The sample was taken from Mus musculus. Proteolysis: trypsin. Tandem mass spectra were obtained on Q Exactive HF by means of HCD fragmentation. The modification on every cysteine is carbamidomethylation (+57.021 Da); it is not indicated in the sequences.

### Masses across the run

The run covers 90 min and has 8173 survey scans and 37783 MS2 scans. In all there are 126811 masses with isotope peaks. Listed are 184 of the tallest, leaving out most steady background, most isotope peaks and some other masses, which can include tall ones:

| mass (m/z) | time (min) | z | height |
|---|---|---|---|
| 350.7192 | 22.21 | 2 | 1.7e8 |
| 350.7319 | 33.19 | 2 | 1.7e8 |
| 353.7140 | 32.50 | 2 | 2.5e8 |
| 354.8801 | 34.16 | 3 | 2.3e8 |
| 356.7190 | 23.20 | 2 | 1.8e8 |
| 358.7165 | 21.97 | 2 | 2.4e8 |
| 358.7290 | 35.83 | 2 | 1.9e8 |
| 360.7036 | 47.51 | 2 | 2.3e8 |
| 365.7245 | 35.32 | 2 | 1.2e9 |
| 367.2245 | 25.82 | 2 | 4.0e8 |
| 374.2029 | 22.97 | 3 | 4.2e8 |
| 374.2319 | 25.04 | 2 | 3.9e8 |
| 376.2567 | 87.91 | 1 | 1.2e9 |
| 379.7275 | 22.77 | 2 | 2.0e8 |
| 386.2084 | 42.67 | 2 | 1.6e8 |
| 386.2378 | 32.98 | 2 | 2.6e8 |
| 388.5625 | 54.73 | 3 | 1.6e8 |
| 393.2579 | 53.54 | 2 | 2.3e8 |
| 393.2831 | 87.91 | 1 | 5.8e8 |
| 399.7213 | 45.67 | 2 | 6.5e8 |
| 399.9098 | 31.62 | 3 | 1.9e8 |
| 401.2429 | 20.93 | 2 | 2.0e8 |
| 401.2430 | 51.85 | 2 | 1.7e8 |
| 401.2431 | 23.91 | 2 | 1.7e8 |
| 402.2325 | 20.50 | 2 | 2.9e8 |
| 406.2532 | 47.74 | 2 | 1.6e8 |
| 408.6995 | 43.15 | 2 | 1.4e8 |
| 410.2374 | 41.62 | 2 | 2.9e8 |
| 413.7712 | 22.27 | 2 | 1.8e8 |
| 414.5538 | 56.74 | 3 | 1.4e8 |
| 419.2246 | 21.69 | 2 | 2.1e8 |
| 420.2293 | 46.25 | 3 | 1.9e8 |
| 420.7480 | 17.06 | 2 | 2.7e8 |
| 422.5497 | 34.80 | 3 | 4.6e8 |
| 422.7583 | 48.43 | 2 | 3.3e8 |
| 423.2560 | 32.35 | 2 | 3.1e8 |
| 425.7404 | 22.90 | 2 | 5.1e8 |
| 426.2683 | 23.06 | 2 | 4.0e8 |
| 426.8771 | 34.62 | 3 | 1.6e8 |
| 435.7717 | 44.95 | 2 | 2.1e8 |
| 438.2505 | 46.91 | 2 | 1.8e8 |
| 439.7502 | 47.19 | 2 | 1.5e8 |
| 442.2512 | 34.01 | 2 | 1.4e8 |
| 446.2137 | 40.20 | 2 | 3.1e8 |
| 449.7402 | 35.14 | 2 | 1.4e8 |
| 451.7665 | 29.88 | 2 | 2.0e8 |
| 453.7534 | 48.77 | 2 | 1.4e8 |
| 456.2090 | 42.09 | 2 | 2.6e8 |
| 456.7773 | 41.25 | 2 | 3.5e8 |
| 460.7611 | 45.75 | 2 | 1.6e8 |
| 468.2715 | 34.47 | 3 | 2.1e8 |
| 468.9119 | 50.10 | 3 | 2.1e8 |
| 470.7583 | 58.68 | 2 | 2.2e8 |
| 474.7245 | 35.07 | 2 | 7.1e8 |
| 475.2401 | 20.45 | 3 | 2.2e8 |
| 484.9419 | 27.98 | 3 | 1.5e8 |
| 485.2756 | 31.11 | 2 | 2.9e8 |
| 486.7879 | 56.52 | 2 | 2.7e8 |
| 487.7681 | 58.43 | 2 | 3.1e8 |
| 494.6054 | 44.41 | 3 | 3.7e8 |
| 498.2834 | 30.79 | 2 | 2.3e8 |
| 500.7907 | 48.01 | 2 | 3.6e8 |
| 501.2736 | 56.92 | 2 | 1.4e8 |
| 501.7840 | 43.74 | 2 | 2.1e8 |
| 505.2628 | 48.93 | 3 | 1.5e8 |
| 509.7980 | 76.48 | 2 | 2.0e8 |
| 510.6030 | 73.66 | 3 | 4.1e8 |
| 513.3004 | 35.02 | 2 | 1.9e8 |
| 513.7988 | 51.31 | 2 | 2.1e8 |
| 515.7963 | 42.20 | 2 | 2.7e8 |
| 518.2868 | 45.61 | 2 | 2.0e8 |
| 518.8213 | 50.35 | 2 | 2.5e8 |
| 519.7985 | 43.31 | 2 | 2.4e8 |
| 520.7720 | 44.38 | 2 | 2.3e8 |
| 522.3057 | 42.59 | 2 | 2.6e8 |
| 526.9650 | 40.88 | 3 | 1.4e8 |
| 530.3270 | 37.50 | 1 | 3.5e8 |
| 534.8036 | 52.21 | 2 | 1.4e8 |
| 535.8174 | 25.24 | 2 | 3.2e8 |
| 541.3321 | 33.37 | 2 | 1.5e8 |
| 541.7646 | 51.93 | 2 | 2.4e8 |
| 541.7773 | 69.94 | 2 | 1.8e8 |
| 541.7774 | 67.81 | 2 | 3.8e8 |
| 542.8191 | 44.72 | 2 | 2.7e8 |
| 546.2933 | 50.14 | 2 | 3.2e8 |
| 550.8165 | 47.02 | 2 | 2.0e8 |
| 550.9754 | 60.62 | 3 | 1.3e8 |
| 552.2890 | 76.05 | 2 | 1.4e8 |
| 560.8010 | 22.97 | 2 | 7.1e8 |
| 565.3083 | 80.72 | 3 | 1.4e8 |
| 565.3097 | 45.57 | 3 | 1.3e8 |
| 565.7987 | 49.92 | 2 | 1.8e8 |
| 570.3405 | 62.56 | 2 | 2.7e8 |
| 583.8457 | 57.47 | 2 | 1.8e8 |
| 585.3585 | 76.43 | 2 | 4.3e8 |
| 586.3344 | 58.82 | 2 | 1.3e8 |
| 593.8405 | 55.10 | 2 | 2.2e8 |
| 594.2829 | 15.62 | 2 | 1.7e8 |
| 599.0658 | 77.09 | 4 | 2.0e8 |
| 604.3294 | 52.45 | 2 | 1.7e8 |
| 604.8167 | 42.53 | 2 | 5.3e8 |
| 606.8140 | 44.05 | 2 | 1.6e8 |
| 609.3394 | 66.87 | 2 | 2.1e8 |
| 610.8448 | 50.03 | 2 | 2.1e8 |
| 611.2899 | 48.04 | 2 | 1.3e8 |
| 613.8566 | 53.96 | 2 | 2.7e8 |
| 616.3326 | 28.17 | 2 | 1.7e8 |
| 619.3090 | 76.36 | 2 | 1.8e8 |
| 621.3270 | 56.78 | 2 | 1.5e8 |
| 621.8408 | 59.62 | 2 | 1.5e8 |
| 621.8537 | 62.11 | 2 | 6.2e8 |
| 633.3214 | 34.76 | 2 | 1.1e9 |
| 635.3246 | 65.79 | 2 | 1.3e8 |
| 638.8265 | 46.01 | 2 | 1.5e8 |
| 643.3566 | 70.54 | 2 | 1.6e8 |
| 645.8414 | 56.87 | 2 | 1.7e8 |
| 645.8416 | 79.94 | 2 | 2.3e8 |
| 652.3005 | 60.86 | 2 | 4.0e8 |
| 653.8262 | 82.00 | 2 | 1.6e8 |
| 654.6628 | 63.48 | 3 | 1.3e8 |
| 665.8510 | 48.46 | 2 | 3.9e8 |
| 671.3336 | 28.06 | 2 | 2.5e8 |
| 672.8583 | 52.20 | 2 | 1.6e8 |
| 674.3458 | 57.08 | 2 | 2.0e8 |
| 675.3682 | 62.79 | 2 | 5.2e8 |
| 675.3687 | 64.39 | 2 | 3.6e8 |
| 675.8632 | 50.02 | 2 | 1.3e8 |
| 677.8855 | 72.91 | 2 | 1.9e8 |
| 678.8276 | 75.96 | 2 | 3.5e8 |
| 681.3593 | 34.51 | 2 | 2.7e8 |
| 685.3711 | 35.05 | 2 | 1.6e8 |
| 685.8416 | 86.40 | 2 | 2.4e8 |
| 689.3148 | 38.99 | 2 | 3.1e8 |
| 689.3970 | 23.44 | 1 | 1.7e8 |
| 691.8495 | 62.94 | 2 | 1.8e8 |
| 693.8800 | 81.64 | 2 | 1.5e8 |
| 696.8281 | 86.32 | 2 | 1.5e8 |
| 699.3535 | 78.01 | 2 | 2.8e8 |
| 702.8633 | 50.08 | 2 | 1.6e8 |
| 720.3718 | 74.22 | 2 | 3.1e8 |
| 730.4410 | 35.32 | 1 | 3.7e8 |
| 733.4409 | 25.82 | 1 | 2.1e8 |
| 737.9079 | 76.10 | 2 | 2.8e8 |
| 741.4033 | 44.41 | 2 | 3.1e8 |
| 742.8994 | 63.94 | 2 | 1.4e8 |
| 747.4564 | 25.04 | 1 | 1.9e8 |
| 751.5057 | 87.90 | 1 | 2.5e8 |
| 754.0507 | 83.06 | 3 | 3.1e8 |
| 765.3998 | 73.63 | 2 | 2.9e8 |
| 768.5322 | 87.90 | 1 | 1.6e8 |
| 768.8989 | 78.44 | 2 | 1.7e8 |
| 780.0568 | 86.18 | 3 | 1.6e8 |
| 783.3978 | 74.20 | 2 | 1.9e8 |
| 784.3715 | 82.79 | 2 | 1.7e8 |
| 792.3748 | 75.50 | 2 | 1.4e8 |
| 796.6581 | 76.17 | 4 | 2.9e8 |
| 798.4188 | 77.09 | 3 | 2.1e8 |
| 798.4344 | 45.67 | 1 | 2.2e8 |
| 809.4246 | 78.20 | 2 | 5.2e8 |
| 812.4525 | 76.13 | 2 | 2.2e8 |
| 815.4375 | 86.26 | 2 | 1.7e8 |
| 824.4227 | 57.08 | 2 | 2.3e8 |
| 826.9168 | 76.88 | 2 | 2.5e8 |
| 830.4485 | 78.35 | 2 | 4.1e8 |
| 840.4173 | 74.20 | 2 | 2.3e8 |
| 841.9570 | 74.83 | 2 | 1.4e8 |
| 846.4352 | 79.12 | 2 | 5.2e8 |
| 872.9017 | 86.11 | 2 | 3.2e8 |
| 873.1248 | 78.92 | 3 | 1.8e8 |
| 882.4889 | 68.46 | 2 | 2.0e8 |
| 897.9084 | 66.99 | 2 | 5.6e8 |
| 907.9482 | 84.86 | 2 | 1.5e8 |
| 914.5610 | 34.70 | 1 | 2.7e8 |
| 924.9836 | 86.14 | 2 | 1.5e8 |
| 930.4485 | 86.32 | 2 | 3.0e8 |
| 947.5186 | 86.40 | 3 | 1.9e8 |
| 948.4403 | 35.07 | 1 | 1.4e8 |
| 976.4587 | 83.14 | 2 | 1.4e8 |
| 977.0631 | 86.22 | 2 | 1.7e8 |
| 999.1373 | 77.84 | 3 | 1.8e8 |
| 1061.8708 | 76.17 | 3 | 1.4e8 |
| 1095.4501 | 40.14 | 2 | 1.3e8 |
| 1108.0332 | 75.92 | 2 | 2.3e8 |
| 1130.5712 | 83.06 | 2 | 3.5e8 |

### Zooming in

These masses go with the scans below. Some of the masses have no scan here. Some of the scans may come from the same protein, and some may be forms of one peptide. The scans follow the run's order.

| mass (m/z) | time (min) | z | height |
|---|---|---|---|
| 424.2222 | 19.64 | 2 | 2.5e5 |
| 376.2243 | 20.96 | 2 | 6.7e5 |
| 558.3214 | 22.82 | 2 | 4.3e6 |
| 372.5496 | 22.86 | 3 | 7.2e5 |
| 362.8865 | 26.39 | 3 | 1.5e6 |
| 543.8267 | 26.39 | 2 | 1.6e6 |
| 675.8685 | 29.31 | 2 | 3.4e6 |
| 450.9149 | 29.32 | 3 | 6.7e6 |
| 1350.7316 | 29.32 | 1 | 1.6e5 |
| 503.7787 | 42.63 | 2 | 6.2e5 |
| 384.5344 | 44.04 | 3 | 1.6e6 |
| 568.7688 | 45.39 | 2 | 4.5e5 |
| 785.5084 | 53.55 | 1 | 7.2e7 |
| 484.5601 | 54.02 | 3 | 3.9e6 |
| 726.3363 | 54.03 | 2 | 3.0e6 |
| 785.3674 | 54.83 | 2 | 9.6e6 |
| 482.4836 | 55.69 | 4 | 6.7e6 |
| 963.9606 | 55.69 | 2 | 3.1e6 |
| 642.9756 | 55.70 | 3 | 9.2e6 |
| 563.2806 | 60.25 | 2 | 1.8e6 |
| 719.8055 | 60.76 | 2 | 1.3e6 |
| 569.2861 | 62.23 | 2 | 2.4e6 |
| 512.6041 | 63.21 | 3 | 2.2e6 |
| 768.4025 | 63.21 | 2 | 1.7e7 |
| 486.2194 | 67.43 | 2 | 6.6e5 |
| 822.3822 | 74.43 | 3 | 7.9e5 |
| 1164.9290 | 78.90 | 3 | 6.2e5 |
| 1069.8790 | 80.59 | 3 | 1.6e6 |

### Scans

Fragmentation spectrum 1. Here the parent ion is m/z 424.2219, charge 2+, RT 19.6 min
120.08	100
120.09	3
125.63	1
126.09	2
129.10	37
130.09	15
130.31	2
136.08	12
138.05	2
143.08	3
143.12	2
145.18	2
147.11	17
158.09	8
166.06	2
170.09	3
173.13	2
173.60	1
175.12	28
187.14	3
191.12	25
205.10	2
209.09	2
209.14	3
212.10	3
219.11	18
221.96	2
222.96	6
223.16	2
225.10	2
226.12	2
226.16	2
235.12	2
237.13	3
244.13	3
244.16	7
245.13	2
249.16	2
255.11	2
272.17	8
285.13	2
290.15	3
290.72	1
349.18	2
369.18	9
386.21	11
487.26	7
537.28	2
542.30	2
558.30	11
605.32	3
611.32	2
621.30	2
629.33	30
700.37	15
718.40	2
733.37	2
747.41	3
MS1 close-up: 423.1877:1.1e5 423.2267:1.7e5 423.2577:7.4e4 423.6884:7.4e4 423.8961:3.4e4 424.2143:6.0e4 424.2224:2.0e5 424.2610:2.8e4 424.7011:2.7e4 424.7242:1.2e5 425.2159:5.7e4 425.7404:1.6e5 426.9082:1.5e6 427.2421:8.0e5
Labelled peaks: 175.12 [y1 +R], 386.21 [y3 +PN], 487.26 [y4 +T], 244.13 [y4++], 558.30 [y5 +A], 629.33 [y6 +A], 700.37 [y7 +A], 219.11 [b2 +FA], 290.15 [b3 +A], 158.09 [y1-NH3], 369.18 [y3-NH3], 611.32 [y6-H2O], 191.12 [a2], 143.08 [internal AA], 212.10 [internal PN], 120.08 [immonium F]
Hits:
1) FAAATPNR (99%)
From: Disabled homolog 1 (Dab1, P97318)

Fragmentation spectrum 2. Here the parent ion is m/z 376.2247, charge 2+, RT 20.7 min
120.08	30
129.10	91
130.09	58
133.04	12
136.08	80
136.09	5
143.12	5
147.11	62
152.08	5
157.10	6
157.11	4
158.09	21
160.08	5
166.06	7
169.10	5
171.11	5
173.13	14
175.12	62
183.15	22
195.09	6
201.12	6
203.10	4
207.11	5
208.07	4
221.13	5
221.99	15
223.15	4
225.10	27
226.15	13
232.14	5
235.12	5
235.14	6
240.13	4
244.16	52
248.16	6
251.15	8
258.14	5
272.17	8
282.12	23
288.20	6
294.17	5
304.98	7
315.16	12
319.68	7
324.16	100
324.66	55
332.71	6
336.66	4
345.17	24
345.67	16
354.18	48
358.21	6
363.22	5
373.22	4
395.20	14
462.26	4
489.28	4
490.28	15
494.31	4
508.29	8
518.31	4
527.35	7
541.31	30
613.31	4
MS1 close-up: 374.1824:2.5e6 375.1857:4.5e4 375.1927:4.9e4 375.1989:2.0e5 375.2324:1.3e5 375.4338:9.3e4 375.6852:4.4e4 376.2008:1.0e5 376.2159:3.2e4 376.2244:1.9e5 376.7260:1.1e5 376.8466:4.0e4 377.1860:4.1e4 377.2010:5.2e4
Labelled peaks: 147.11 [y1 +K], 244.16 [y2 +P], 527.35 [y5 +GLL], 332.71 [y6++ +H], 225.10 [b2 +SH], 282.12 [b3 +G], 395.20 [b4 +L], 508.29 [b5 +L], 129.10 [y1-H2O], 130.09 [y1-NH3], 226.15 [y2-H2O], 490.28 [b5-H2O]
Hits:
1) SHGLLPK (99%)
From: Phosphatidylinositol 3,4,5-trisphosphate-dependent Rac exchanger 1 protein (Prex1, Q69ZK0)

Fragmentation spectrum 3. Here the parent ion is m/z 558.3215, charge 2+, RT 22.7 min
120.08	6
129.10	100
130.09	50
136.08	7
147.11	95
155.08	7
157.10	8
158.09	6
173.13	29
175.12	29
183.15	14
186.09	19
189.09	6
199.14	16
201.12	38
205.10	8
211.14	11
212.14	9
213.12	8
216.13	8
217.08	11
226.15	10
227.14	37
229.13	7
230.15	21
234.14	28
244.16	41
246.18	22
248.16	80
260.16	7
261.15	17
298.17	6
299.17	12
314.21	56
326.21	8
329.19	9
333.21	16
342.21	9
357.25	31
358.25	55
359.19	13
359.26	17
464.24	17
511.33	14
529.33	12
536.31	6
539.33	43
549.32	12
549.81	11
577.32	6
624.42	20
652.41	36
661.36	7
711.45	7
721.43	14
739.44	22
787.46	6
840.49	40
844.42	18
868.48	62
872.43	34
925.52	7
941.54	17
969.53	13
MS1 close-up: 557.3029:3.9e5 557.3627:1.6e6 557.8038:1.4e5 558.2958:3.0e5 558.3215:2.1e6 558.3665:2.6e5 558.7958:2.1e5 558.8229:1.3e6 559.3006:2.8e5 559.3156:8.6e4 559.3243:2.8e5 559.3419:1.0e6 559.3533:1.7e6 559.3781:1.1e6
Labelled peaks: 147.11 [y1 +K], 248.16 [y2 +T], 464.24 [y4 +SE], 577.32 [y5 +L], 329.19 [b3 +RAT], 539.33 [b5 +PI], 652.41 [b6 +L], 739.44 [b7 +S], 868.48 [b8 +E], 969.53 [b9 +T], 129.10 [y1-H2O], 130.09 [y1-NH3], 230.15 [y2-H2O], 359.19 [y3-H2O], 721.43 [b7-H2O], 624.42 [a6], 711.45 [a7], 840.49 [a8], 941.54 [a9], 549.32 [prec-H2O++], 549.81 [prec-NH3++], 314.21 [internal ILS]
Hits:
1) RATPILSETK (99%)
From: DNA mismatch repair protein Msh6 (Msh6, P54276)

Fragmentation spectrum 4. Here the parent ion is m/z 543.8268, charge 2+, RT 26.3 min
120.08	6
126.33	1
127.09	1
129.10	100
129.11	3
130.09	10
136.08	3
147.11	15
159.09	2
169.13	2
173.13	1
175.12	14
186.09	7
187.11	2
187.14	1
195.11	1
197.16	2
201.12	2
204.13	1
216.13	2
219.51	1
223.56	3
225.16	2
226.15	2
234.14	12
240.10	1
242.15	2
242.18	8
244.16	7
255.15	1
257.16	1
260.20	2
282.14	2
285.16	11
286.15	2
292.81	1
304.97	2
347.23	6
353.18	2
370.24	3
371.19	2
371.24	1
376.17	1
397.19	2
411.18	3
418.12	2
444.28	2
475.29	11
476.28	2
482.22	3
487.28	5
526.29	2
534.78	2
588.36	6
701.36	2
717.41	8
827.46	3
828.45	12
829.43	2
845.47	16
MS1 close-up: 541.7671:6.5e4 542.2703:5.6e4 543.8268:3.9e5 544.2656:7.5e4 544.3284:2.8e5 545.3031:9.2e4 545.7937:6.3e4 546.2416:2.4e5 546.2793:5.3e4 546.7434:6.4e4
Labelled peaks: 147.11 [y1 +K], 234.14 [y2 +S], 347.23 [y3 +L], 475.29 [y5 +GA], 588.36 [y6 +I], 717.41 [y7 +E], 845.47 [y8 +Q], 487.28 [y9++ +K], 242.18 [b2 +LK], 370.24 [b3 +Q], 129.10 [y1-H2O], 130.09 [y1-NH3], 216.13 [y2-H2O], 827.46 [y8-H2O], 828.45 [y8-NH3], 225.16 [b2-NH3], 353.18 [internal QEI-H2O], 371.19 [internal QEI]
Hits:
1) LKQEIGALSK (99%)
From: Centromere-associated protein E (Cenpe, Q6RT24)

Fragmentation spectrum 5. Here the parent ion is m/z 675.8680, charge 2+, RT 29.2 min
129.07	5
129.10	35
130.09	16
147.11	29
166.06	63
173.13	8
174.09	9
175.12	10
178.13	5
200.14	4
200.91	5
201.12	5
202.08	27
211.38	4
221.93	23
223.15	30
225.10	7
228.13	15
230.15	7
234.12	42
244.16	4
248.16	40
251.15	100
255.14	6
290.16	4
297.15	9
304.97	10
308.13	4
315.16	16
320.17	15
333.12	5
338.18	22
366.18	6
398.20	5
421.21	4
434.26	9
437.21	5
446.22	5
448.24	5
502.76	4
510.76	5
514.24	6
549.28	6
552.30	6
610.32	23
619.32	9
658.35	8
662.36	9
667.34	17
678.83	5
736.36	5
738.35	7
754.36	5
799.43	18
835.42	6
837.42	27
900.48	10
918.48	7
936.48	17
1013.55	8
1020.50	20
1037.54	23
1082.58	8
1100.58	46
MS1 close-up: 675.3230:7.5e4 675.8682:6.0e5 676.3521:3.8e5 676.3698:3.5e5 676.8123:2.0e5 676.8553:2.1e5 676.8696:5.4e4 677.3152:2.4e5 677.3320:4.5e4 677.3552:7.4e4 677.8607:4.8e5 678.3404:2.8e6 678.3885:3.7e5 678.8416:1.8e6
Labelled peaks: 147.11 [y1 +K], 248.16 [y2 +T], 434.26 [y4 +SV], 549.28 [y5 +D], 662.36 [y6 +L], 799.43 [y7 +H], 900.48 [y8 +T], 1013.55 [y9 +L], 1100.58 [y10 +S], 619.32 [y11++ +H], 251.15 [b2 +IH], 338.18 [b3 +S], 552.30 [b5 +LT], 502.76 [b9++], 129.10 [y1-H2O], 130.09 [y1-NH3], 230.15 [y2-H2O], 1082.58 [y10-H2O], 610.32 [y11-H2O++], 320.17 [b3-H2O], 223.15 [a2], 173.13 [internal SL-CO], 201.12 [internal SL], 225.10 [internal HS], 366.18 [internal HLD]
Hits:
1) IHSLTHLDSVTK (99%)
From: Lys-63-specific deubiquitinase BRCC36 (Brcc3, P46737)

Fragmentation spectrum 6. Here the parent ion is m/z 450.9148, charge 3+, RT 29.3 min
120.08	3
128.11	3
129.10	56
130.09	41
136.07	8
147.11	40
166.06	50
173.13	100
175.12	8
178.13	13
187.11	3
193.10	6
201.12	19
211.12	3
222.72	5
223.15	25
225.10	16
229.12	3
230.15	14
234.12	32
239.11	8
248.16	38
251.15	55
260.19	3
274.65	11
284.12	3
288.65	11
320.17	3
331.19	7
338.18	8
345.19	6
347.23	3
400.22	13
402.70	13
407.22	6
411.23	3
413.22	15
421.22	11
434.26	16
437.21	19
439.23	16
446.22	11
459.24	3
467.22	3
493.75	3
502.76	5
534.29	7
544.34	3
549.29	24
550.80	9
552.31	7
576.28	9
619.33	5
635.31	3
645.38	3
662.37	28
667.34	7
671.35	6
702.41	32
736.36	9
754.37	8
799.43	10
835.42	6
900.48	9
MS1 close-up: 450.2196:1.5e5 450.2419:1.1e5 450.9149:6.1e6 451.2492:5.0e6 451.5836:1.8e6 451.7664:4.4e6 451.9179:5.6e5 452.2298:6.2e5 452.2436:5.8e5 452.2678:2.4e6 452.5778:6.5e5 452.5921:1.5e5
Same neutral mass as scan 5, in a different charge state and at about the same time. Shared peaks include scan 5's y1, y2, y4, y5, y6, y7, y8 and y11++.
Labelled peaks: 147.11 [y1 +K], 248.16 [y2 +T], 347.23 [y3 +V], 434.26 [y4 +S], 549.29 [y5 +D], 662.37 [y6 +L], 799.43 [y7 +H], 400.22 [y7++], 900.48 [y8 +T], 550.80 [y10++ +SL], 619.33 [y11++ +H], 413.22 [y11+++], 251.15 [b2 +IH], 338.18 [b3 +S], 552.31 [b5 +LT], 345.19 [b6++ +H], 459.24 [b8++ +LD], 502.76 [b9++ +S], 129.10 [y1-H2O], 130.09 [y1-NH3], 230.15 [y2-H2O], 320.17 [b3-H2O], 493.75 [b9-H2O++], 223.15 [a2], 173.13 [internal SL-CO], 187.11 [internal SV], 201.12 [internal SL], 211.12 [internal TH-CO], 225.10 [internal HS], 229.12 [internal LD], 239.11 [internal TH], 439.23 [internal HSLT], 467.22 [internal THLD]
Hits:
1) IHSLTHLDSVTK (99%)
From: Lys-63-specific deubiquitinase BRCC36 (Brcc3, P46737)

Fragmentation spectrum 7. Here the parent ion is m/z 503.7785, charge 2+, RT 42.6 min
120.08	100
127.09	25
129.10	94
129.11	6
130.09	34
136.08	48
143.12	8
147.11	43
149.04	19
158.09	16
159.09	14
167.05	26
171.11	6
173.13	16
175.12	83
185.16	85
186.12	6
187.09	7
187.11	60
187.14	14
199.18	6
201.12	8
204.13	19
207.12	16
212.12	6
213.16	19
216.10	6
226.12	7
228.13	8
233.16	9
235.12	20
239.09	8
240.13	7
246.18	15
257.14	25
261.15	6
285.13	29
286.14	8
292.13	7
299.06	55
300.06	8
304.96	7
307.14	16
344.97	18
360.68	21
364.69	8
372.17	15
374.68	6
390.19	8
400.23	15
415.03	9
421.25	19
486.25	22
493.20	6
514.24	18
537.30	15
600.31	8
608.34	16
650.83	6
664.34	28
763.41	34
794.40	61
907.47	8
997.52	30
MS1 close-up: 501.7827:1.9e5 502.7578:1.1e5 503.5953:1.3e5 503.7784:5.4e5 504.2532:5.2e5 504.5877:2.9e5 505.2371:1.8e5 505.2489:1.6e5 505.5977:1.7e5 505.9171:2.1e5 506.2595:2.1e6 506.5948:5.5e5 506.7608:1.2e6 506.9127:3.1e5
Labelled peaks: 147.11 [y1 +K], 246.18 [y2 +V], 537.30 [y5 +SGF], 608.34 [y6 +A], 794.40 [y8 +GE], 907.47 [y9 +L], 213.16 [b2 +VL], 129.10 [y1-H2O], 130.09 [y1-NH3], 360.68 [y7-NH3++], 185.16 [a2], 216.10 [internal ASG], 292.13 [internal SGF], 120.08 [immonium F]
Hits:
1) VLGEASGFVK (99%)
From: Sorting nexin (Snx18, Q8C788)

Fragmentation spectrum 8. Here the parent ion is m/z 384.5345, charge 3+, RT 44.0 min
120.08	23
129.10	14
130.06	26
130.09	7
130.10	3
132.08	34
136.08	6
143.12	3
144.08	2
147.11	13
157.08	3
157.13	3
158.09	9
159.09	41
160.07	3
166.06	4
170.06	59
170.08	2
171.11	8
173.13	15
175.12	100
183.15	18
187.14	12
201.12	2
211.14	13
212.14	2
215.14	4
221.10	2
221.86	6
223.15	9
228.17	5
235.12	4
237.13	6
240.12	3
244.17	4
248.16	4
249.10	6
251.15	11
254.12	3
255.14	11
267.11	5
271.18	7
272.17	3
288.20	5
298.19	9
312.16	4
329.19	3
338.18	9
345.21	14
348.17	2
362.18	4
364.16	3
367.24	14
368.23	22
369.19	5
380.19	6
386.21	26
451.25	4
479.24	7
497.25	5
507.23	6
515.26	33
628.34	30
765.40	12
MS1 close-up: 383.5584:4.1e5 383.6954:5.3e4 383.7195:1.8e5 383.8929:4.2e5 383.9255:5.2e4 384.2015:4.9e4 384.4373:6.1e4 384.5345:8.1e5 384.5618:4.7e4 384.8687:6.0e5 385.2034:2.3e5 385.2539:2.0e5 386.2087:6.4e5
Labelled peaks: 175.12 [y1 +R], 272.17 [y2 +P], 329.19 [y3 +G], 386.21 [y4 +G], 515.26 [y5 +E], 628.34 [y6 +L], 765.40 [y7 +H], 158.09 [y1-NH3], 255.14 [y2-NH3], 312.16 [y3-NH3], 497.25 [y5-H2O], 338.18 [internal TVH], 362.18 [internal HLE-H2O], 380.19 [internal HLE], 159.09 [immonium W]
Hits:
1) WTVHLEGGPR (99%)
From: Kelch domain-containing protein 3 (Klhdc3, Q8VEM9)

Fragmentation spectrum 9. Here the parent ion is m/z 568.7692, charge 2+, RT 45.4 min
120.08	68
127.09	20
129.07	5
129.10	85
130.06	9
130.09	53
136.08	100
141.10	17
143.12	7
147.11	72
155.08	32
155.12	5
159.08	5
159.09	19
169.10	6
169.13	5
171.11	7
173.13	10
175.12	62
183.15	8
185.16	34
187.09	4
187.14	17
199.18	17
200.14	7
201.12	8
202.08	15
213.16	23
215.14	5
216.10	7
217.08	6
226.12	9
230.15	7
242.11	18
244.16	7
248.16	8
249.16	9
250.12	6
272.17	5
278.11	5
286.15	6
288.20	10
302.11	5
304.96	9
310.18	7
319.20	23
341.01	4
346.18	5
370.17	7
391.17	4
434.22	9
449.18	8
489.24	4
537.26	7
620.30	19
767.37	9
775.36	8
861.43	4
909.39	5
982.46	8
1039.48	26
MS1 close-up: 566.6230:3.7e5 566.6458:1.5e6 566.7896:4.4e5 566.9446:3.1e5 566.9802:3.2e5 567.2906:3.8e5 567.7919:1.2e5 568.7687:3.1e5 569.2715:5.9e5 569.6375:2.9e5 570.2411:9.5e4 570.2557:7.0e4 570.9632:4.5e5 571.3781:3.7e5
Labelled peaks: 147.11 [y1 +K], 248.16 [y2 +T], 319.20 [y3 +A], 434.22 [y4 +D], 620.30 [y5 +W], 767.37 [y6 +F], 982.46 [y8 +SQ], 1039.48 [y9 +G], 155.08 [b2 +PG], 242.11 [b3 +S], 370.17 [b4 +Q], 129.10 [y1-H2O], 130.09 [y1-NH3], 230.15 [y2-H2O], 127.09 [a2], 120.08 [immonium F], 159.09 [immonium W]
Hits:
1) PGSQFWDATK (99%)
From: DNA mismatch repair protein Msh6 (Msh6, P54276)

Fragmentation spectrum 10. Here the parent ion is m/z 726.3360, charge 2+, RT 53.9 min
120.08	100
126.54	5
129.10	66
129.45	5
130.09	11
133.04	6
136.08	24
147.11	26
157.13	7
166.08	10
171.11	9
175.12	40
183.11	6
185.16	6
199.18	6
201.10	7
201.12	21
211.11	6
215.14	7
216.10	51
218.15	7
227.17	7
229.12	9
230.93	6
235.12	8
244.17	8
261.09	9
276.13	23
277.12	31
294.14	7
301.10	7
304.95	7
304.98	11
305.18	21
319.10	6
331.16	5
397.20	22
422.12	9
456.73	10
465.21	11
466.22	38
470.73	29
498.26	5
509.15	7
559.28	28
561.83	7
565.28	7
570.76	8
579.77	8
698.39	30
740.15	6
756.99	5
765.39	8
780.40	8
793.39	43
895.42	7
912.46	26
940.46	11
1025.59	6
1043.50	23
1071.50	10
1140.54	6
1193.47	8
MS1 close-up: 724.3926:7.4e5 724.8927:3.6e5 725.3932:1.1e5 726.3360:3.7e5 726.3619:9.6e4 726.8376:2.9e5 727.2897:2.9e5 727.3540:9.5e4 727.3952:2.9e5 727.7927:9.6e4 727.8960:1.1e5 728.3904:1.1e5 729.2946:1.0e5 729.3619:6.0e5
Labelled peaks: 166.08 [y1 +F], 294.14 [y2 +Q], 229.12 [b2 +LD], 559.28 [b5 +SSR], 793.39 [b7 +PH], 397.20 [b7++], 940.46 [b8 +F], 470.73 [b8++], 1071.50 [b9 +M], 579.77 [b10++ +S], 276.13 [y2-H2O], 277.12 [y2-NH3], 211.11 [b2-H2O], 1140.54 [b10-H2O], 570.76 [b10-H2O++], 201.12 [a2], 765.39 [a7], 912.46 [a8], 1043.50 [a9], 120.08 [immonium F]
Hits:
1) LDSSRPHFMSQF (99%)
From: Methionine aminopeptidase 1 (Metap1, Q8BP48)

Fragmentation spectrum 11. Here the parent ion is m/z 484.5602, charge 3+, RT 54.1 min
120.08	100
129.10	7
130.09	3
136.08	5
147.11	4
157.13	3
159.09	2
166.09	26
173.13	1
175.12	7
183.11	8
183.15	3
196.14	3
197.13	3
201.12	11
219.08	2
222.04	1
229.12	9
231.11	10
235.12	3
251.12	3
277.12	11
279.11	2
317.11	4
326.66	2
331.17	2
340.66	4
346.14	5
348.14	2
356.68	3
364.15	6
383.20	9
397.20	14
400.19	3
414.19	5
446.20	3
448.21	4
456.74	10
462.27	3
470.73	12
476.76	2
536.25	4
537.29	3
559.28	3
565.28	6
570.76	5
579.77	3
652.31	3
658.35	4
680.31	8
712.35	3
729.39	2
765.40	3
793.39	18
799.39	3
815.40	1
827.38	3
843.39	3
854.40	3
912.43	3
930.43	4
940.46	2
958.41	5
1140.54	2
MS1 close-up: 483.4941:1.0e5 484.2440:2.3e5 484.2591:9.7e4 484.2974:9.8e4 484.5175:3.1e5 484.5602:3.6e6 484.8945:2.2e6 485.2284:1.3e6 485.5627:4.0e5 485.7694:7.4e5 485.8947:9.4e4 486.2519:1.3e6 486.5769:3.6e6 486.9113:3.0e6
The same neutral mass as scan 10, in a different charge state and at about the same time. Shared peaks include that scan's b2, b5, b7, b7++, b8, b8++, b10++ and y1.
Labelled peaks: 166.09 [y1 +F], 229.12 [b2 +LD], 559.28 [b5 +SSR], 793.39 [b7 +PH], 397.20 [b7++], 940.46 [b8 +F], 470.73 [b8++], 536.25 [b9++ +M], 579.77 [b10++ +S], 277.12 [y2-NH3], 364.15 [y3-NH3], 570.76 [b10-H2O++], 201.12 [a2], 765.40 [a7], 219.08 [internal MS], 235.12 [internal PH], 251.12 [internal FM-CO], 279.11 [internal FM], 331.17 [internal SSR], 446.20 [internal DSSR], 120.08 [immonium F]
Hits:
1) LDSSRPHFMSQF (99%)
From: Methionine aminopeptidase 1 (Metap1, Q8BP48)

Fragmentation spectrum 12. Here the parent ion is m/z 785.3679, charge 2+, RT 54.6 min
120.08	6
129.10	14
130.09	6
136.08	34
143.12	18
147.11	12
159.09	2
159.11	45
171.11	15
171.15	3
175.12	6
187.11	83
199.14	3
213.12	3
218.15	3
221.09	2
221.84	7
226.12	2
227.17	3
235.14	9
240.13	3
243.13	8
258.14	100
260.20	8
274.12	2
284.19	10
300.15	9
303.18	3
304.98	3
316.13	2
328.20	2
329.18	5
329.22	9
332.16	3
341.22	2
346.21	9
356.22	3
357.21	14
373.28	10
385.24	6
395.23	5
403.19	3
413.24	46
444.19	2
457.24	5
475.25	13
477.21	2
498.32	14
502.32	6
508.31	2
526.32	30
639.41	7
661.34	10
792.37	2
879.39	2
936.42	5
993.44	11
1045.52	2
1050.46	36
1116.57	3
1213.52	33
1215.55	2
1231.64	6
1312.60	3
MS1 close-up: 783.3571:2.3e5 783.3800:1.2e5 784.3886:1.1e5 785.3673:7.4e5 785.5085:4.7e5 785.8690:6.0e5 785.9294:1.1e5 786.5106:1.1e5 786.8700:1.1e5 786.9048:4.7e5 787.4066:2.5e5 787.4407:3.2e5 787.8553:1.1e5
Labelled peaks: 147.11 [y1 +K], 218.15 [y2 +A], 346.21 [y3 +Q], 475.25 [y4 +E], 661.34 [y5 +W], 792.37 [y6 +M], 879.39 [y7 +S], 936.42 [y8 +G], 993.44 [y9 +G], 1050.46 [y10 +G], 1213.52 [y11 +Y], 1312.60 [y12 +V], 187.11 [b2 +SV], 258.14 [b3 +A], 357.21 [b4 +V], 129.10 [y1-H2O], 130.09 [y1-NH3], 328.20 [y3-H2O], 329.18 [y3-NH3], 457.24 [y4-H2O], 240.13 [b3-H2O], 159.11 [a2], 329.22 [a4], 143.12 [internal VA-CO], 171.11 [internal VA], 221.09 [internal YG], 316.13 [internal WE], 444.19 [internal WEQ], 136.08 [immonium Y], 159.09 [immonium W]
Hits:
1) SVAVYGGGSMWEQAK (99%)
From: ATP-dependent RNA helicase DDX42 (Ddx42, Q810A7)

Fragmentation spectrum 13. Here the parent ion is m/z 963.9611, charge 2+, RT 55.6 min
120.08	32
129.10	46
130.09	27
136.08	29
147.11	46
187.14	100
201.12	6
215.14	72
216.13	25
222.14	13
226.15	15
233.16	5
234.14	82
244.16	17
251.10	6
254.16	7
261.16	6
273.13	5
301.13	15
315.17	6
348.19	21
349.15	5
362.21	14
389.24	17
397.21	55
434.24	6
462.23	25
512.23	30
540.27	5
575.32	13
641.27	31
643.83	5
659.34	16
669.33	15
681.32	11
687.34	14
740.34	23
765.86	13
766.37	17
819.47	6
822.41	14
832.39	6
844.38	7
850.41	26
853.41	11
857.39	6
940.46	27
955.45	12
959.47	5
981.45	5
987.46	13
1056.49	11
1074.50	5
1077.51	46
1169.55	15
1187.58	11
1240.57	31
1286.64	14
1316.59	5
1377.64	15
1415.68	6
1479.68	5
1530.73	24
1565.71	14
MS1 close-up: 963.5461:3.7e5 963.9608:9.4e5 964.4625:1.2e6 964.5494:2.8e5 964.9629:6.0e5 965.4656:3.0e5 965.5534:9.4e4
Labelled peaks: 147.11 [y1 +K], 234.14 [y2 +S], 397.21 [y3 +Y], 512.23 [y4 +D], 641.27 [y5 +E], 740.34 [y6 +V], 940.46 [y8 +SL], 1077.51 [y9 +H], 1240.57 [y10 +Y], 1377.64 [y11 +H], 1565.71 [y13 +ST], 215.14 [b2 +TL], 362.21 [b3 +F], 687.34 [b6 +STH], 850.41 [b7 +Y], 987.46 [b8 +H], 1074.50 [b9 +S], 1187.58 [b10 +L], 1286.64 [b11 +V], 643.83 [b11++], 1415.68 [b12 +E], 1530.73 [b13 +D], 765.86 [b13++], 129.10 [y1-H2O], 130.09 [y1-NH3], 216.13 [y2-H2O], 669.33 [b6-H2O], 832.39 [b7-H2O], 1056.49 [b9-H2O], 187.14 [a2], 822.41 [a7], 959.47 [a8], 955.45 [prec-NH3++], 201.12 [internal SL], 233.16 [internal LF-CO], 251.10 [internal YS], 261.16 [internal LF], 273.13 [internal HY-CO], 301.13 [internal HY], 348.19 [internal LFS], 120.08 [immonium F], 136.08 [immonium Y], 766.37 [b13++ isotope]
Hits:
1) TLFSTHYHSLVEDYSK (99%)
From: DNA mismatch repair protein Msh6 (Msh6, P54276)

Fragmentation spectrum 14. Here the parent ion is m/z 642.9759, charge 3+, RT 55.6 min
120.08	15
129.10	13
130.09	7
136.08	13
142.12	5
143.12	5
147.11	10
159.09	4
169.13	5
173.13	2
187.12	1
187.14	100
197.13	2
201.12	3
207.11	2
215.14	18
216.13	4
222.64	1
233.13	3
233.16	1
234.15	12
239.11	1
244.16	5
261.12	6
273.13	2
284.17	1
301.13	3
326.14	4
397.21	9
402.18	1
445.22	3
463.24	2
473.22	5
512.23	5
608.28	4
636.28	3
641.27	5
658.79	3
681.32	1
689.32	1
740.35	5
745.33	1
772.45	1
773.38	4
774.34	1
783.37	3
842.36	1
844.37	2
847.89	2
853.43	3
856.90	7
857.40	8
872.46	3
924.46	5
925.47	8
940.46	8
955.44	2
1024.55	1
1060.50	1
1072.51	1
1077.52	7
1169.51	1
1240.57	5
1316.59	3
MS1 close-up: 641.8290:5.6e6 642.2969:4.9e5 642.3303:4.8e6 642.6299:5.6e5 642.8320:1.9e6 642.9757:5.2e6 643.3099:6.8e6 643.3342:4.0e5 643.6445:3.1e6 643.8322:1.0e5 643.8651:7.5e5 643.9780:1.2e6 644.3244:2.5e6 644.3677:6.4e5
Same neutral mass as scan 13, in a different charge state and at about the same time. Recurring here: scan 13's y2, y3, y4, y5, y6, y8, y9 and y10.
Labelled peaks: 147.11 [y1 +K], 234.15 [y2 +S], 397.21 [y3 +Y], 512.23 [y4 +D], 641.27 [y5 +E], 740.35 [y6 +V], 853.43 [y7 +L], 940.46 [y8 +S], 1077.52 [y9 +H], 1240.57 [y10 +Y], 689.32 [y11++ +H], 783.37 [y13++ +ST], 856.90 [y14++ +F], 215.14 [b2 +TL], 129.10 [y1-H2O], 130.09 [y1-NH3], 216.13 [y2-H2O], 1060.50 [y9-NH3], 847.89 [y14-H2O++], 197.13 [b2-H2O], 187.14 [a2], 173.13 [internal SL-CO], 201.12 [internal SL], 239.11 [internal TH], 273.13 [internal HY-CO], 301.13 [internal HY], 326.14 [internal STH], 402.18 [internal THY], 120.08 [immonium F], 136.08 [immonium Y], 857.40 [y14++ isotope]
Hits:
1) TLFSTHYHSLVEDYSK (99%)
From: DNA mismatch repair protein Msh6 (Msh6, P54276)

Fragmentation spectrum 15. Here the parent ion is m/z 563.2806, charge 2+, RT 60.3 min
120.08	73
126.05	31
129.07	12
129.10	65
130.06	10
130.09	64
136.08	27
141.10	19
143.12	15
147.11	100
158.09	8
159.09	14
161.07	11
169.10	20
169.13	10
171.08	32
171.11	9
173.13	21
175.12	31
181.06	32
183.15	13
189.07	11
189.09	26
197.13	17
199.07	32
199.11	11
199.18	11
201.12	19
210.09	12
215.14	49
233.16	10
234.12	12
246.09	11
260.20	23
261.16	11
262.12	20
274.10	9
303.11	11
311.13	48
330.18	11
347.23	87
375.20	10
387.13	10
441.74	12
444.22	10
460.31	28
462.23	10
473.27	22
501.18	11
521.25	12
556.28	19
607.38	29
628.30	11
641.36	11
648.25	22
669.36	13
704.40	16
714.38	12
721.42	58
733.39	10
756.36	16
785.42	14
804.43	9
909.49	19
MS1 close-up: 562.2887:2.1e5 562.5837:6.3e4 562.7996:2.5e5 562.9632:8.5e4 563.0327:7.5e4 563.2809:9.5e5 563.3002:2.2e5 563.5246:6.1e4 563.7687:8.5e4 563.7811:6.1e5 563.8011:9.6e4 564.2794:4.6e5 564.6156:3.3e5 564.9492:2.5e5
Labelled peaks: 147.11 [y1 +K], 260.20 [y2 +I], 347.23 [y3 +S], 460.31 [y4 +I], 607.38 [y5 +F], 721.42 [y6 +N], 909.49 [y8 +GM], 274.10 [b3 +ESG], 129.10 [y1-H2O], 130.09 [y1-NH3], 704.40 [y6-NH3], 199.07 [b2-H2O], 387.13 [b4-H2O], 501.18 [b5-H2O], 648.25 [b6-H2O], 189.09 [a2], 161.07 [internal GM-CO], 173.13 [internal IS-CO], 189.07 [internal GM], 201.12 [internal IS], 233.16 [internal FI-CO], 234.12 [internal NF-CO], 246.09 [internal MN], 261.16 [internal FI], 262.12 [internal NF], 303.11 [internal GMN], 375.20 [internal NFI], 462.23 [internal NFIS], 120.08 [immonium F]
Hits:
1) ESGMNFISIK (99%)
From: Peroxisomal ATPase PEX1 (Pex1, Q5BL07)

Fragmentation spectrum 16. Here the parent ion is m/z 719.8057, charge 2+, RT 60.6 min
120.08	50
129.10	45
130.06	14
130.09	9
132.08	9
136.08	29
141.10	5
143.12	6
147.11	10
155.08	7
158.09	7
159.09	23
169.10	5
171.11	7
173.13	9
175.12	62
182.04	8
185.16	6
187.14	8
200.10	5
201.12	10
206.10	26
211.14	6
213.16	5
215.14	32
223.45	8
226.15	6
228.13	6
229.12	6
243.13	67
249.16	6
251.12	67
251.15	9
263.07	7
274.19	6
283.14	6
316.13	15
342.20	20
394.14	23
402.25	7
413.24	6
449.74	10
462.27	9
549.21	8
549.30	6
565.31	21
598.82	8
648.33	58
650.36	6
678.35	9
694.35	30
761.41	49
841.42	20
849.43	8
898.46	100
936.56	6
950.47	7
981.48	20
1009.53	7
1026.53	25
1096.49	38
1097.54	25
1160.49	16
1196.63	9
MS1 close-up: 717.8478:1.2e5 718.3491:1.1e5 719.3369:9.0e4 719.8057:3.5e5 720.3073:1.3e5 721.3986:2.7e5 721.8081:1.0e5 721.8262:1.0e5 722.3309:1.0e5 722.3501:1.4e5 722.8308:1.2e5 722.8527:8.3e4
Labelled peaks: 175.12 [y1 +R], 274.19 [y2 +V], 402.25 [y3 +Q], 565.31 [y4 +Y], 694.35 [y5 +E], 841.42 [y6 +F], 1160.49 [y9 +DM(ox)G], 394.14 [b3 +MFD], 158.09 [y1-NH3], 981.48 [y8-CH4SO], 251.12 [a2], 120.08 [immonium F], 136.08 [immonium Y]
Hits:
1) MFDM(ox)GFEYQVR (99%)
From: ATP-dependent RNA helicase DDX42 (Ddx42, Q810A7)

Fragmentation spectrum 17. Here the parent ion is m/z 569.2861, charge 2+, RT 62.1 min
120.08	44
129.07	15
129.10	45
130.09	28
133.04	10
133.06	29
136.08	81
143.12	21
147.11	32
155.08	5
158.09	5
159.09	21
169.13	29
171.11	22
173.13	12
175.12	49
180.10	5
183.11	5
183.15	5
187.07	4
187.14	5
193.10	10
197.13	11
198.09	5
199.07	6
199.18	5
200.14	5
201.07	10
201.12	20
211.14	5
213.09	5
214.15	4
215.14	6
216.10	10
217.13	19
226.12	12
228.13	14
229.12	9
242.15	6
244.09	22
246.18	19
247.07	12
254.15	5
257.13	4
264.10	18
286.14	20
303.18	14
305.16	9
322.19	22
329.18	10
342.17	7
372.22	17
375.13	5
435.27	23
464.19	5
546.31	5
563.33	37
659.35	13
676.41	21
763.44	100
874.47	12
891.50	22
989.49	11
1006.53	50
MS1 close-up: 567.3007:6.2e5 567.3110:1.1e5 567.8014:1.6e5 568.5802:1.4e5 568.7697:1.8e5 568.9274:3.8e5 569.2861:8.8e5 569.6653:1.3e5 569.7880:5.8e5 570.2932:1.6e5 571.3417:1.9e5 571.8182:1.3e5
Labelled peaks: 175.12 [y1 +R], 322.19 [y2 +F], 435.27 [y3 +L], 563.33 [y4 +Q], 676.41 [y5 +L], 763.44 [y6 +S], 891.50 [y7 +Q], 1006.53 [y8 +N(deam)], 247.07 [b2 +MN(deam)], 375.13 [b3 +Q], 158.09 [y1-NH3], 305.16 [y2-NH3], 546.31 [y4-NH3], 874.47 [y7-NH3], 329.18 [internal QSL], 120.08 [immonium F]
Hits:
1) MN(deam)QSLQLFR (99%)
From: DNA mismatch repair protein Msh6 (Msh6, P54276)

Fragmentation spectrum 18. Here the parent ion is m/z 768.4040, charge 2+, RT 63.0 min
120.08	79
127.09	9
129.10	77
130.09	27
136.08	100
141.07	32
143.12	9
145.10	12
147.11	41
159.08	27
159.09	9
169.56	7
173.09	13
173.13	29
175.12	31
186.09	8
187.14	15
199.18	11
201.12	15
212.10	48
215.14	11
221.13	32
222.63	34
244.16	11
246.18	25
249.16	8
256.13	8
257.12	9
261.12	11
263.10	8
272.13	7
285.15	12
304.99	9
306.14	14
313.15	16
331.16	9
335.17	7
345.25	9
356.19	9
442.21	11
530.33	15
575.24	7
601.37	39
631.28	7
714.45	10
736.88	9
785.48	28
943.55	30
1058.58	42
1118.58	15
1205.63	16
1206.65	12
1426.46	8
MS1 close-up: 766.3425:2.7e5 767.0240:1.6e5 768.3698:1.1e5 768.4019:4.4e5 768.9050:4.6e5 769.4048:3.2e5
Labelled peaks: 147.11 [y1 +K], 246.18 [y2 +V], 345.25 [y3 +V], 530.33 [y5 +NA], 601.37 [y6 +A], 714.45 [y7 +I], 785.48 [y8 +A], 943.55 [y10 +GT], 1058.58 [y11 +D], 1205.63 [y12 +F], 159.08 [b2 +GT], 331.16 [b4 +AT], 129.10 [y1-H2O], 130.09 [y1-NH3], 141.07 [b2-H2O], 212.10 [b3-H2O], 313.15 [b4-H2O], 575.24 [b6-H2O], 145.10 [internal TA-CO], 173.09 [internal TA], 186.09 [internal AN], 257.12 [internal ANA], 263.10 [internal FD], 285.15 [internal NAV], 356.19 [internal ANAV], 120.08 [immonium F]
Hits:
1) GTATFDGTAIANAVVK (99%)
From: DNA mismatch repair protein Msh6 (Msh6, P54276)

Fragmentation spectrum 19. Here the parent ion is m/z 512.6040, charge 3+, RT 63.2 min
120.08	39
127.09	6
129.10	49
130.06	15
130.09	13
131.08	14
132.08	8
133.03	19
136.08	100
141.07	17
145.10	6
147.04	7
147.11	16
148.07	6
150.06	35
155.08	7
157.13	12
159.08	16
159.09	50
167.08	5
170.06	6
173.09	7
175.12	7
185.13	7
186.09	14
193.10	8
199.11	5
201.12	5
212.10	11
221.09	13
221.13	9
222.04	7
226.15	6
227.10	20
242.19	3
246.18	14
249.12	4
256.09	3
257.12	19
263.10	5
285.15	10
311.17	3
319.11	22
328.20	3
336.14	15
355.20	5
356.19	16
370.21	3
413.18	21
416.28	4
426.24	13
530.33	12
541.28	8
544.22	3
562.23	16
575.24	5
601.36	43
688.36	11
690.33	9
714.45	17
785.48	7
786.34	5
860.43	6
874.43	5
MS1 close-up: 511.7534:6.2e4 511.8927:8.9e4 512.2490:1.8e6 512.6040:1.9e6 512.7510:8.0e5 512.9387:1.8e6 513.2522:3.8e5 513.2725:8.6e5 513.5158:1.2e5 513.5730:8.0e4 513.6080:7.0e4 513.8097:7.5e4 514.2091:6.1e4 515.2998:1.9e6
Same neutral mass as scan 18, at another charge and at about the same time. The peaks in common include scan 18's b2, y1, y2, y5, y6, y7 and y8.
Labelled peaks: 147.11 [y1 +K], 246.18 [y2 +V], 416.28 [y4 +AV], 530.33 [y5 +N], 601.36 [y6 +A], 714.45 [y7 +I], 785.48 [y8 +A], 159.08 [b2 +GT], 129.10 [y1-H2O], 130.09 [y1-NH3], 141.07 [b2-H2O], 212.10 [b3-H2O], 575.24 [b6-H2O], 131.08 [a2], 257.12 [internal ANA], 285.15 [internal NAV], 356.19 [internal ANAV], 370.21 [internal AIAN], 120.08 [immonium F]
Hits:
1) GTATFDGTAIANAVVK (99%)
From: DNA mismatch repair protein Msh6 (Msh6, P54276)

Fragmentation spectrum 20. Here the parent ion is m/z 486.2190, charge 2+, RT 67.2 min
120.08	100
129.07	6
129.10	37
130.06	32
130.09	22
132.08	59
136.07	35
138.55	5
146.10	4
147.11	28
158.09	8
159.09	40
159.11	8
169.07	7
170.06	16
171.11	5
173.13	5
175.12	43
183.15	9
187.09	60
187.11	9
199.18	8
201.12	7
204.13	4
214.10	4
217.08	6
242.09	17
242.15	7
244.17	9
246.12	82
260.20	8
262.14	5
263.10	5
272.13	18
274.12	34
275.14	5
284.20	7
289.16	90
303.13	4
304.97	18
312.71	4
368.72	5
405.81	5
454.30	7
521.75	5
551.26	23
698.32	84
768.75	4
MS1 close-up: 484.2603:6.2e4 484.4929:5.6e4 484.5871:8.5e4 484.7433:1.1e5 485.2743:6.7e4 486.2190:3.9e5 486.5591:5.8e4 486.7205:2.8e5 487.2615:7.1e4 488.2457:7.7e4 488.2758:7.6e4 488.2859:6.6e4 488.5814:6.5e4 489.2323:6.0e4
Labelled peaks: 175.12 [y1 +R], 289.16 [y2 +N], 551.26 [y4 +FD], 698.32 [y5 +F], 274.12 [b2 +SW], 158.09 [y1-NH3], 272.13 [y2-NH3], 246.12 [a2], 263.10 [internal FD], 120.08 [immonium F], 159.09 [immonium W]
Hits:
1) SWFFDNR (90%)
From: Centromere-associated protein E (Cenpe, Q6RT24)

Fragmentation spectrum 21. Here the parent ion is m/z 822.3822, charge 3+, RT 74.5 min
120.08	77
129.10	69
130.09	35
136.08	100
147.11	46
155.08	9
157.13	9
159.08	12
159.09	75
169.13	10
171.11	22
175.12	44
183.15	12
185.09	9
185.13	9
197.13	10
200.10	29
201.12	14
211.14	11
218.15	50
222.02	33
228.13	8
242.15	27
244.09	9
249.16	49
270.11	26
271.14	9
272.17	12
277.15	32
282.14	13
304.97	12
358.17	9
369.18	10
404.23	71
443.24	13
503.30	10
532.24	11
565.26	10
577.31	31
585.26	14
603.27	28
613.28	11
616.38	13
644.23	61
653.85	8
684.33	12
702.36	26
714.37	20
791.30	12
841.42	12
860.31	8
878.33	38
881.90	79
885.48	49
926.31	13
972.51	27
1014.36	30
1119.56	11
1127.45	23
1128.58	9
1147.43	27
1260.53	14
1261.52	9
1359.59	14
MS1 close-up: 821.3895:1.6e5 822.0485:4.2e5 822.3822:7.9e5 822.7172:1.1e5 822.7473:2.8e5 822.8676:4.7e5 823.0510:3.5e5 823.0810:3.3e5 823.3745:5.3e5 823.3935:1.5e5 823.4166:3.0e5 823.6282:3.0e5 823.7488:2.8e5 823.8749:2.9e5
Labelled peaks: 147.11 [y1 +K], 218.15 [y2 +A], 404.23 [y3 +W], 503.30 [y4 +V], 616.38 [y5 +L], 885.48 [y8 +PGD], 443.24 [y8++], 972.51 [y9 +S], 1119.56 [y10 +F], 881.90 [y16++], 159.08 [b2 +AS], 532.24 [b6], 603.27 [b7 +A], 129.10 [y1-H2O], 130.09 [y1-NH3], 201.12 [y2-NH3], 714.37 [y6-NH3], 585.26 [b7-H2O], 684.33 [b8-H2O], 155.08 [internal PG], 169.13 [internal VP-CO], 171.11 [internal AV], 185.09 [internal PS], 197.13 [internal VP], 200.10 [internal AQ], 270.11 [internal PGD], 271.14 [internal AQA], 282.14 [internal PPS], 358.17 [internal SAQA], 369.18 [internal PPSS], 644.23 [internal PPSSCD], 120.08 [immonium F], 159.09 [immonium W]
Hits:
1) ASSSAQAVPPSSCDFSPGDLVWAK as its M+1 isotope (99%)
From: DNA mismatch repair protein Msh6 (Msh6, P54276)

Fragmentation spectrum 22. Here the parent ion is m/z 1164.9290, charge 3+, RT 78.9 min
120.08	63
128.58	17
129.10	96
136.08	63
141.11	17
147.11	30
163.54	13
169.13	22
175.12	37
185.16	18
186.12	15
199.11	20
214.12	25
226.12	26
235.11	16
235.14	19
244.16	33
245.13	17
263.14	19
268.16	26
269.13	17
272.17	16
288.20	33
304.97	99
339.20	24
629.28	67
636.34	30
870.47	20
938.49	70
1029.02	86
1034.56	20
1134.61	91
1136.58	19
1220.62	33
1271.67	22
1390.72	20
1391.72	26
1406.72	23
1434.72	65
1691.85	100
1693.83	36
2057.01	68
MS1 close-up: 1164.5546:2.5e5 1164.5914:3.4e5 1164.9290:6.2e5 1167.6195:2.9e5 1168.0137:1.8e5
Labelled peaks: 175.12 [y1 +R], 1034.56 [y10], 1220.62 [y11 +W], 1390.72 [y13 +GL], 2057.01 [y19], 1029.02 [y19++], 629.28 [b5], 938.49 [b8 +VPI], 1134.61 [b10 +PV], 1271.67 [b11 +H], 636.34 [b11++], 1434.72 [b12 +Y], 269.13 [b2-NH3], 136.08 [immonium Y], 1391.72 [y13 isotope]
Hits:
1) ERVEDVPIPVHYPPESQQGLWGGEGLILGYR as its M+2 isotope (90%)
From: Large ribosomal subunit protein bL28m (Mrpl28, Q9D1B9)

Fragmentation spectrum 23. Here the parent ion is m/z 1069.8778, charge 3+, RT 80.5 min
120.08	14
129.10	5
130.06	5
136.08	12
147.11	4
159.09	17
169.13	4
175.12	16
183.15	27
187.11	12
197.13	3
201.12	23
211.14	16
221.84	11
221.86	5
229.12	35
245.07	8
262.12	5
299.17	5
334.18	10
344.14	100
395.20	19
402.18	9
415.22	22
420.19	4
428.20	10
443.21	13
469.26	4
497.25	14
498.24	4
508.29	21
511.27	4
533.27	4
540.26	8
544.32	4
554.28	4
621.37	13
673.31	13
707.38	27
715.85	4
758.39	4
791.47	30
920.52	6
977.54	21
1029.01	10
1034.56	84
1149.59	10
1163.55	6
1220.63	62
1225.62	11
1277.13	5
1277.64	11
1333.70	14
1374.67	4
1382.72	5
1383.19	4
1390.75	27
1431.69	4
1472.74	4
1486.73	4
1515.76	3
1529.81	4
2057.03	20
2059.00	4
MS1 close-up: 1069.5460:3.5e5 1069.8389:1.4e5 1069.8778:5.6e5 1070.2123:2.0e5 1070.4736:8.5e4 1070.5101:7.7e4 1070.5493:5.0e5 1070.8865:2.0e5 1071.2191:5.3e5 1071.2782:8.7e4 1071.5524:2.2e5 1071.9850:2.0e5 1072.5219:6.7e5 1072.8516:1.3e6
Labelled peaks: 175.12 [y1 +R], 395.20 [y3 +GY], 508.29 [y4 +L], 621.37 [y5 +I], 791.47 [y7 +GL], 920.52 [y8 +E], 977.54 [y9 +G], 1034.56 [y10 +G], 1220.63 [y11 +W], 1390.75 [y13 +GL], 2057.03 [y19], 1029.01 [y19++], 1277.13 [y23++], 1333.70 [y24++ +I], 229.12 [b2 +VE], 344.14 [b3 +D], 443.21 [b4 +V], 540.26 [b5 +P], 1149.59 [b10], 1472.74 [b13 +PPE], 201.12 [a2], 415.22 [a4], 169.13 [internal VP-CO], 183.15 [internal PI-CO], 197.13 [internal VP], 211.14 [internal PI], 245.07 [internal ED], 299.17 [internal QGL], 334.18 [internal PVH], 497.25 [internal PVHY], 544.32 [internal PIPVH], 707.38 [internal PIPVHY], 136.08 [immonium Y], 159.09 [immonium W], 1277.64 [y23++ isotope]
Hits:
1) VEDVPIPVHYPPESQQGLWGGEGLILGYR as its M+2 isotope (99%)
From: Large ribosomal subunit protein bL28m (Mrpl28, Q9D1B9)

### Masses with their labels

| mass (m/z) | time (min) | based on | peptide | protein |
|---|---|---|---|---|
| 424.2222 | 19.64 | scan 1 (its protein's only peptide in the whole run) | FAAATPNR | Dab1 (rests on one peptide) |
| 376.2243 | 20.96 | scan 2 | SHGLLPK | Prex1 |
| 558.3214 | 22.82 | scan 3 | RATPILSETK | Msh6 |
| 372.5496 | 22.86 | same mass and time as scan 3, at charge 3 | RATPILSETK | Msh6 |
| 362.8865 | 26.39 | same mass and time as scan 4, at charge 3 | LKQEIGALSK | Cenpe |
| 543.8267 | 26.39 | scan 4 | LKQEIGALSK | Cenpe |
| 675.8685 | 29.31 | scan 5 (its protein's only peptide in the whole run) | IHSLTHLDSVTK | Brcc3 (rests on one peptide) |
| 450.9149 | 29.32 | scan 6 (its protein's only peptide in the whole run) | IHSLTHLDSVTK | Brcc3 (rests on one peptide) |
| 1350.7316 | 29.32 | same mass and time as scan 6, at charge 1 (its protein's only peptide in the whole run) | IHSLTHLDSVTK | Brcc3 (rests on one peptide) |
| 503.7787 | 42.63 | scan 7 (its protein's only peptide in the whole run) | VLGEASGFVK | Snx18 (rests on one peptide) |
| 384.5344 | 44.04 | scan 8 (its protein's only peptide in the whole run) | WTVHLEGGPR | Klhdc3 (rests on one peptide) |
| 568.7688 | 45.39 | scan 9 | PGSQFWDATK | Msh6 |
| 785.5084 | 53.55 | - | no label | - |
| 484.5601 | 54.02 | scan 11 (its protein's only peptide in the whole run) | LDSSRPHFMSQF | Metap1 (rests on one peptide) |
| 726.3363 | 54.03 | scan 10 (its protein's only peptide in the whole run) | LDSSRPHFMSQF | Metap1 (rests on one peptide) |
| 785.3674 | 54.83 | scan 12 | SVAVYGGGSMWEQAK | Ddx42 |
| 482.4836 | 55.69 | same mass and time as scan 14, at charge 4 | TLFSTHYHSLVEDYSK | Msh6 |
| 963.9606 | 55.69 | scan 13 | TLFSTHYHSLVEDYSK | Msh6 |
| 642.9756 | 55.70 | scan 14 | TLFSTHYHSLVEDYSK | Msh6 |
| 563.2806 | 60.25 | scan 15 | ESGMNFISIK | Pex1 |
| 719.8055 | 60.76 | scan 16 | MFDM(ox)GFEYQVR | Ddx42 |
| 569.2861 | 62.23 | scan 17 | MN(deam)QSLQLFR | Msh6 |
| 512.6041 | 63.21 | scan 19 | GTATFDGTAIANAVVK | Msh6 |
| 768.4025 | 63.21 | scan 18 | GTATFDGTAIANAVVK | Msh6 |
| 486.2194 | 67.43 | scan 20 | SWFFDNR | Cenpe |
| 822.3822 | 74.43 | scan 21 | ASSSAQAVPPSSCDFSPGDLVWAK as its M+1 isotope | Msh6 |
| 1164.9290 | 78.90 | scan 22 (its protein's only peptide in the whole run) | ERVEDVPIPVHYPPESQQGLWGGEGLILGYR as its M+2 isotope | Mrpl28 (rests on one peptide) |
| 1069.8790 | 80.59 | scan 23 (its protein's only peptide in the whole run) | VEDVPIPVHYPPESQQGLWGGEGLILGYR as its M+2 isotope | Mrpl28 (rests on one peptide) |

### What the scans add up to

- Scans 3, 9, 13, 14, 17, 18, 19 and 21: 6 peptides of DNA mismatch repair protein Msh6 (Msh6, P54276). These scans cover residues 76-99, 324-333, 622-631, 1216-1231, 1241-1256 and 1324-1332 of its 1358 residues.
- Scans 4 and 20: 2 peptides of Centromere-associated protein E (Cenpe, Q6RT24). These scans cover residues 843-852 and 2417-2423 of its 2474 residues.
- Scans 12 and 16: 2 peptides of ATP-dependent RNA helicase DDX42 (Ddx42, Q810A7). These scans cover residues 357-371 and 412-422 of its 929 residues.
- Scans 22 and 23: 2 peptides of Large ribosomal subunit protein bL28m (Mrpl28, Q9D1B9). These scans cover residues 60-90 of its 257 residues.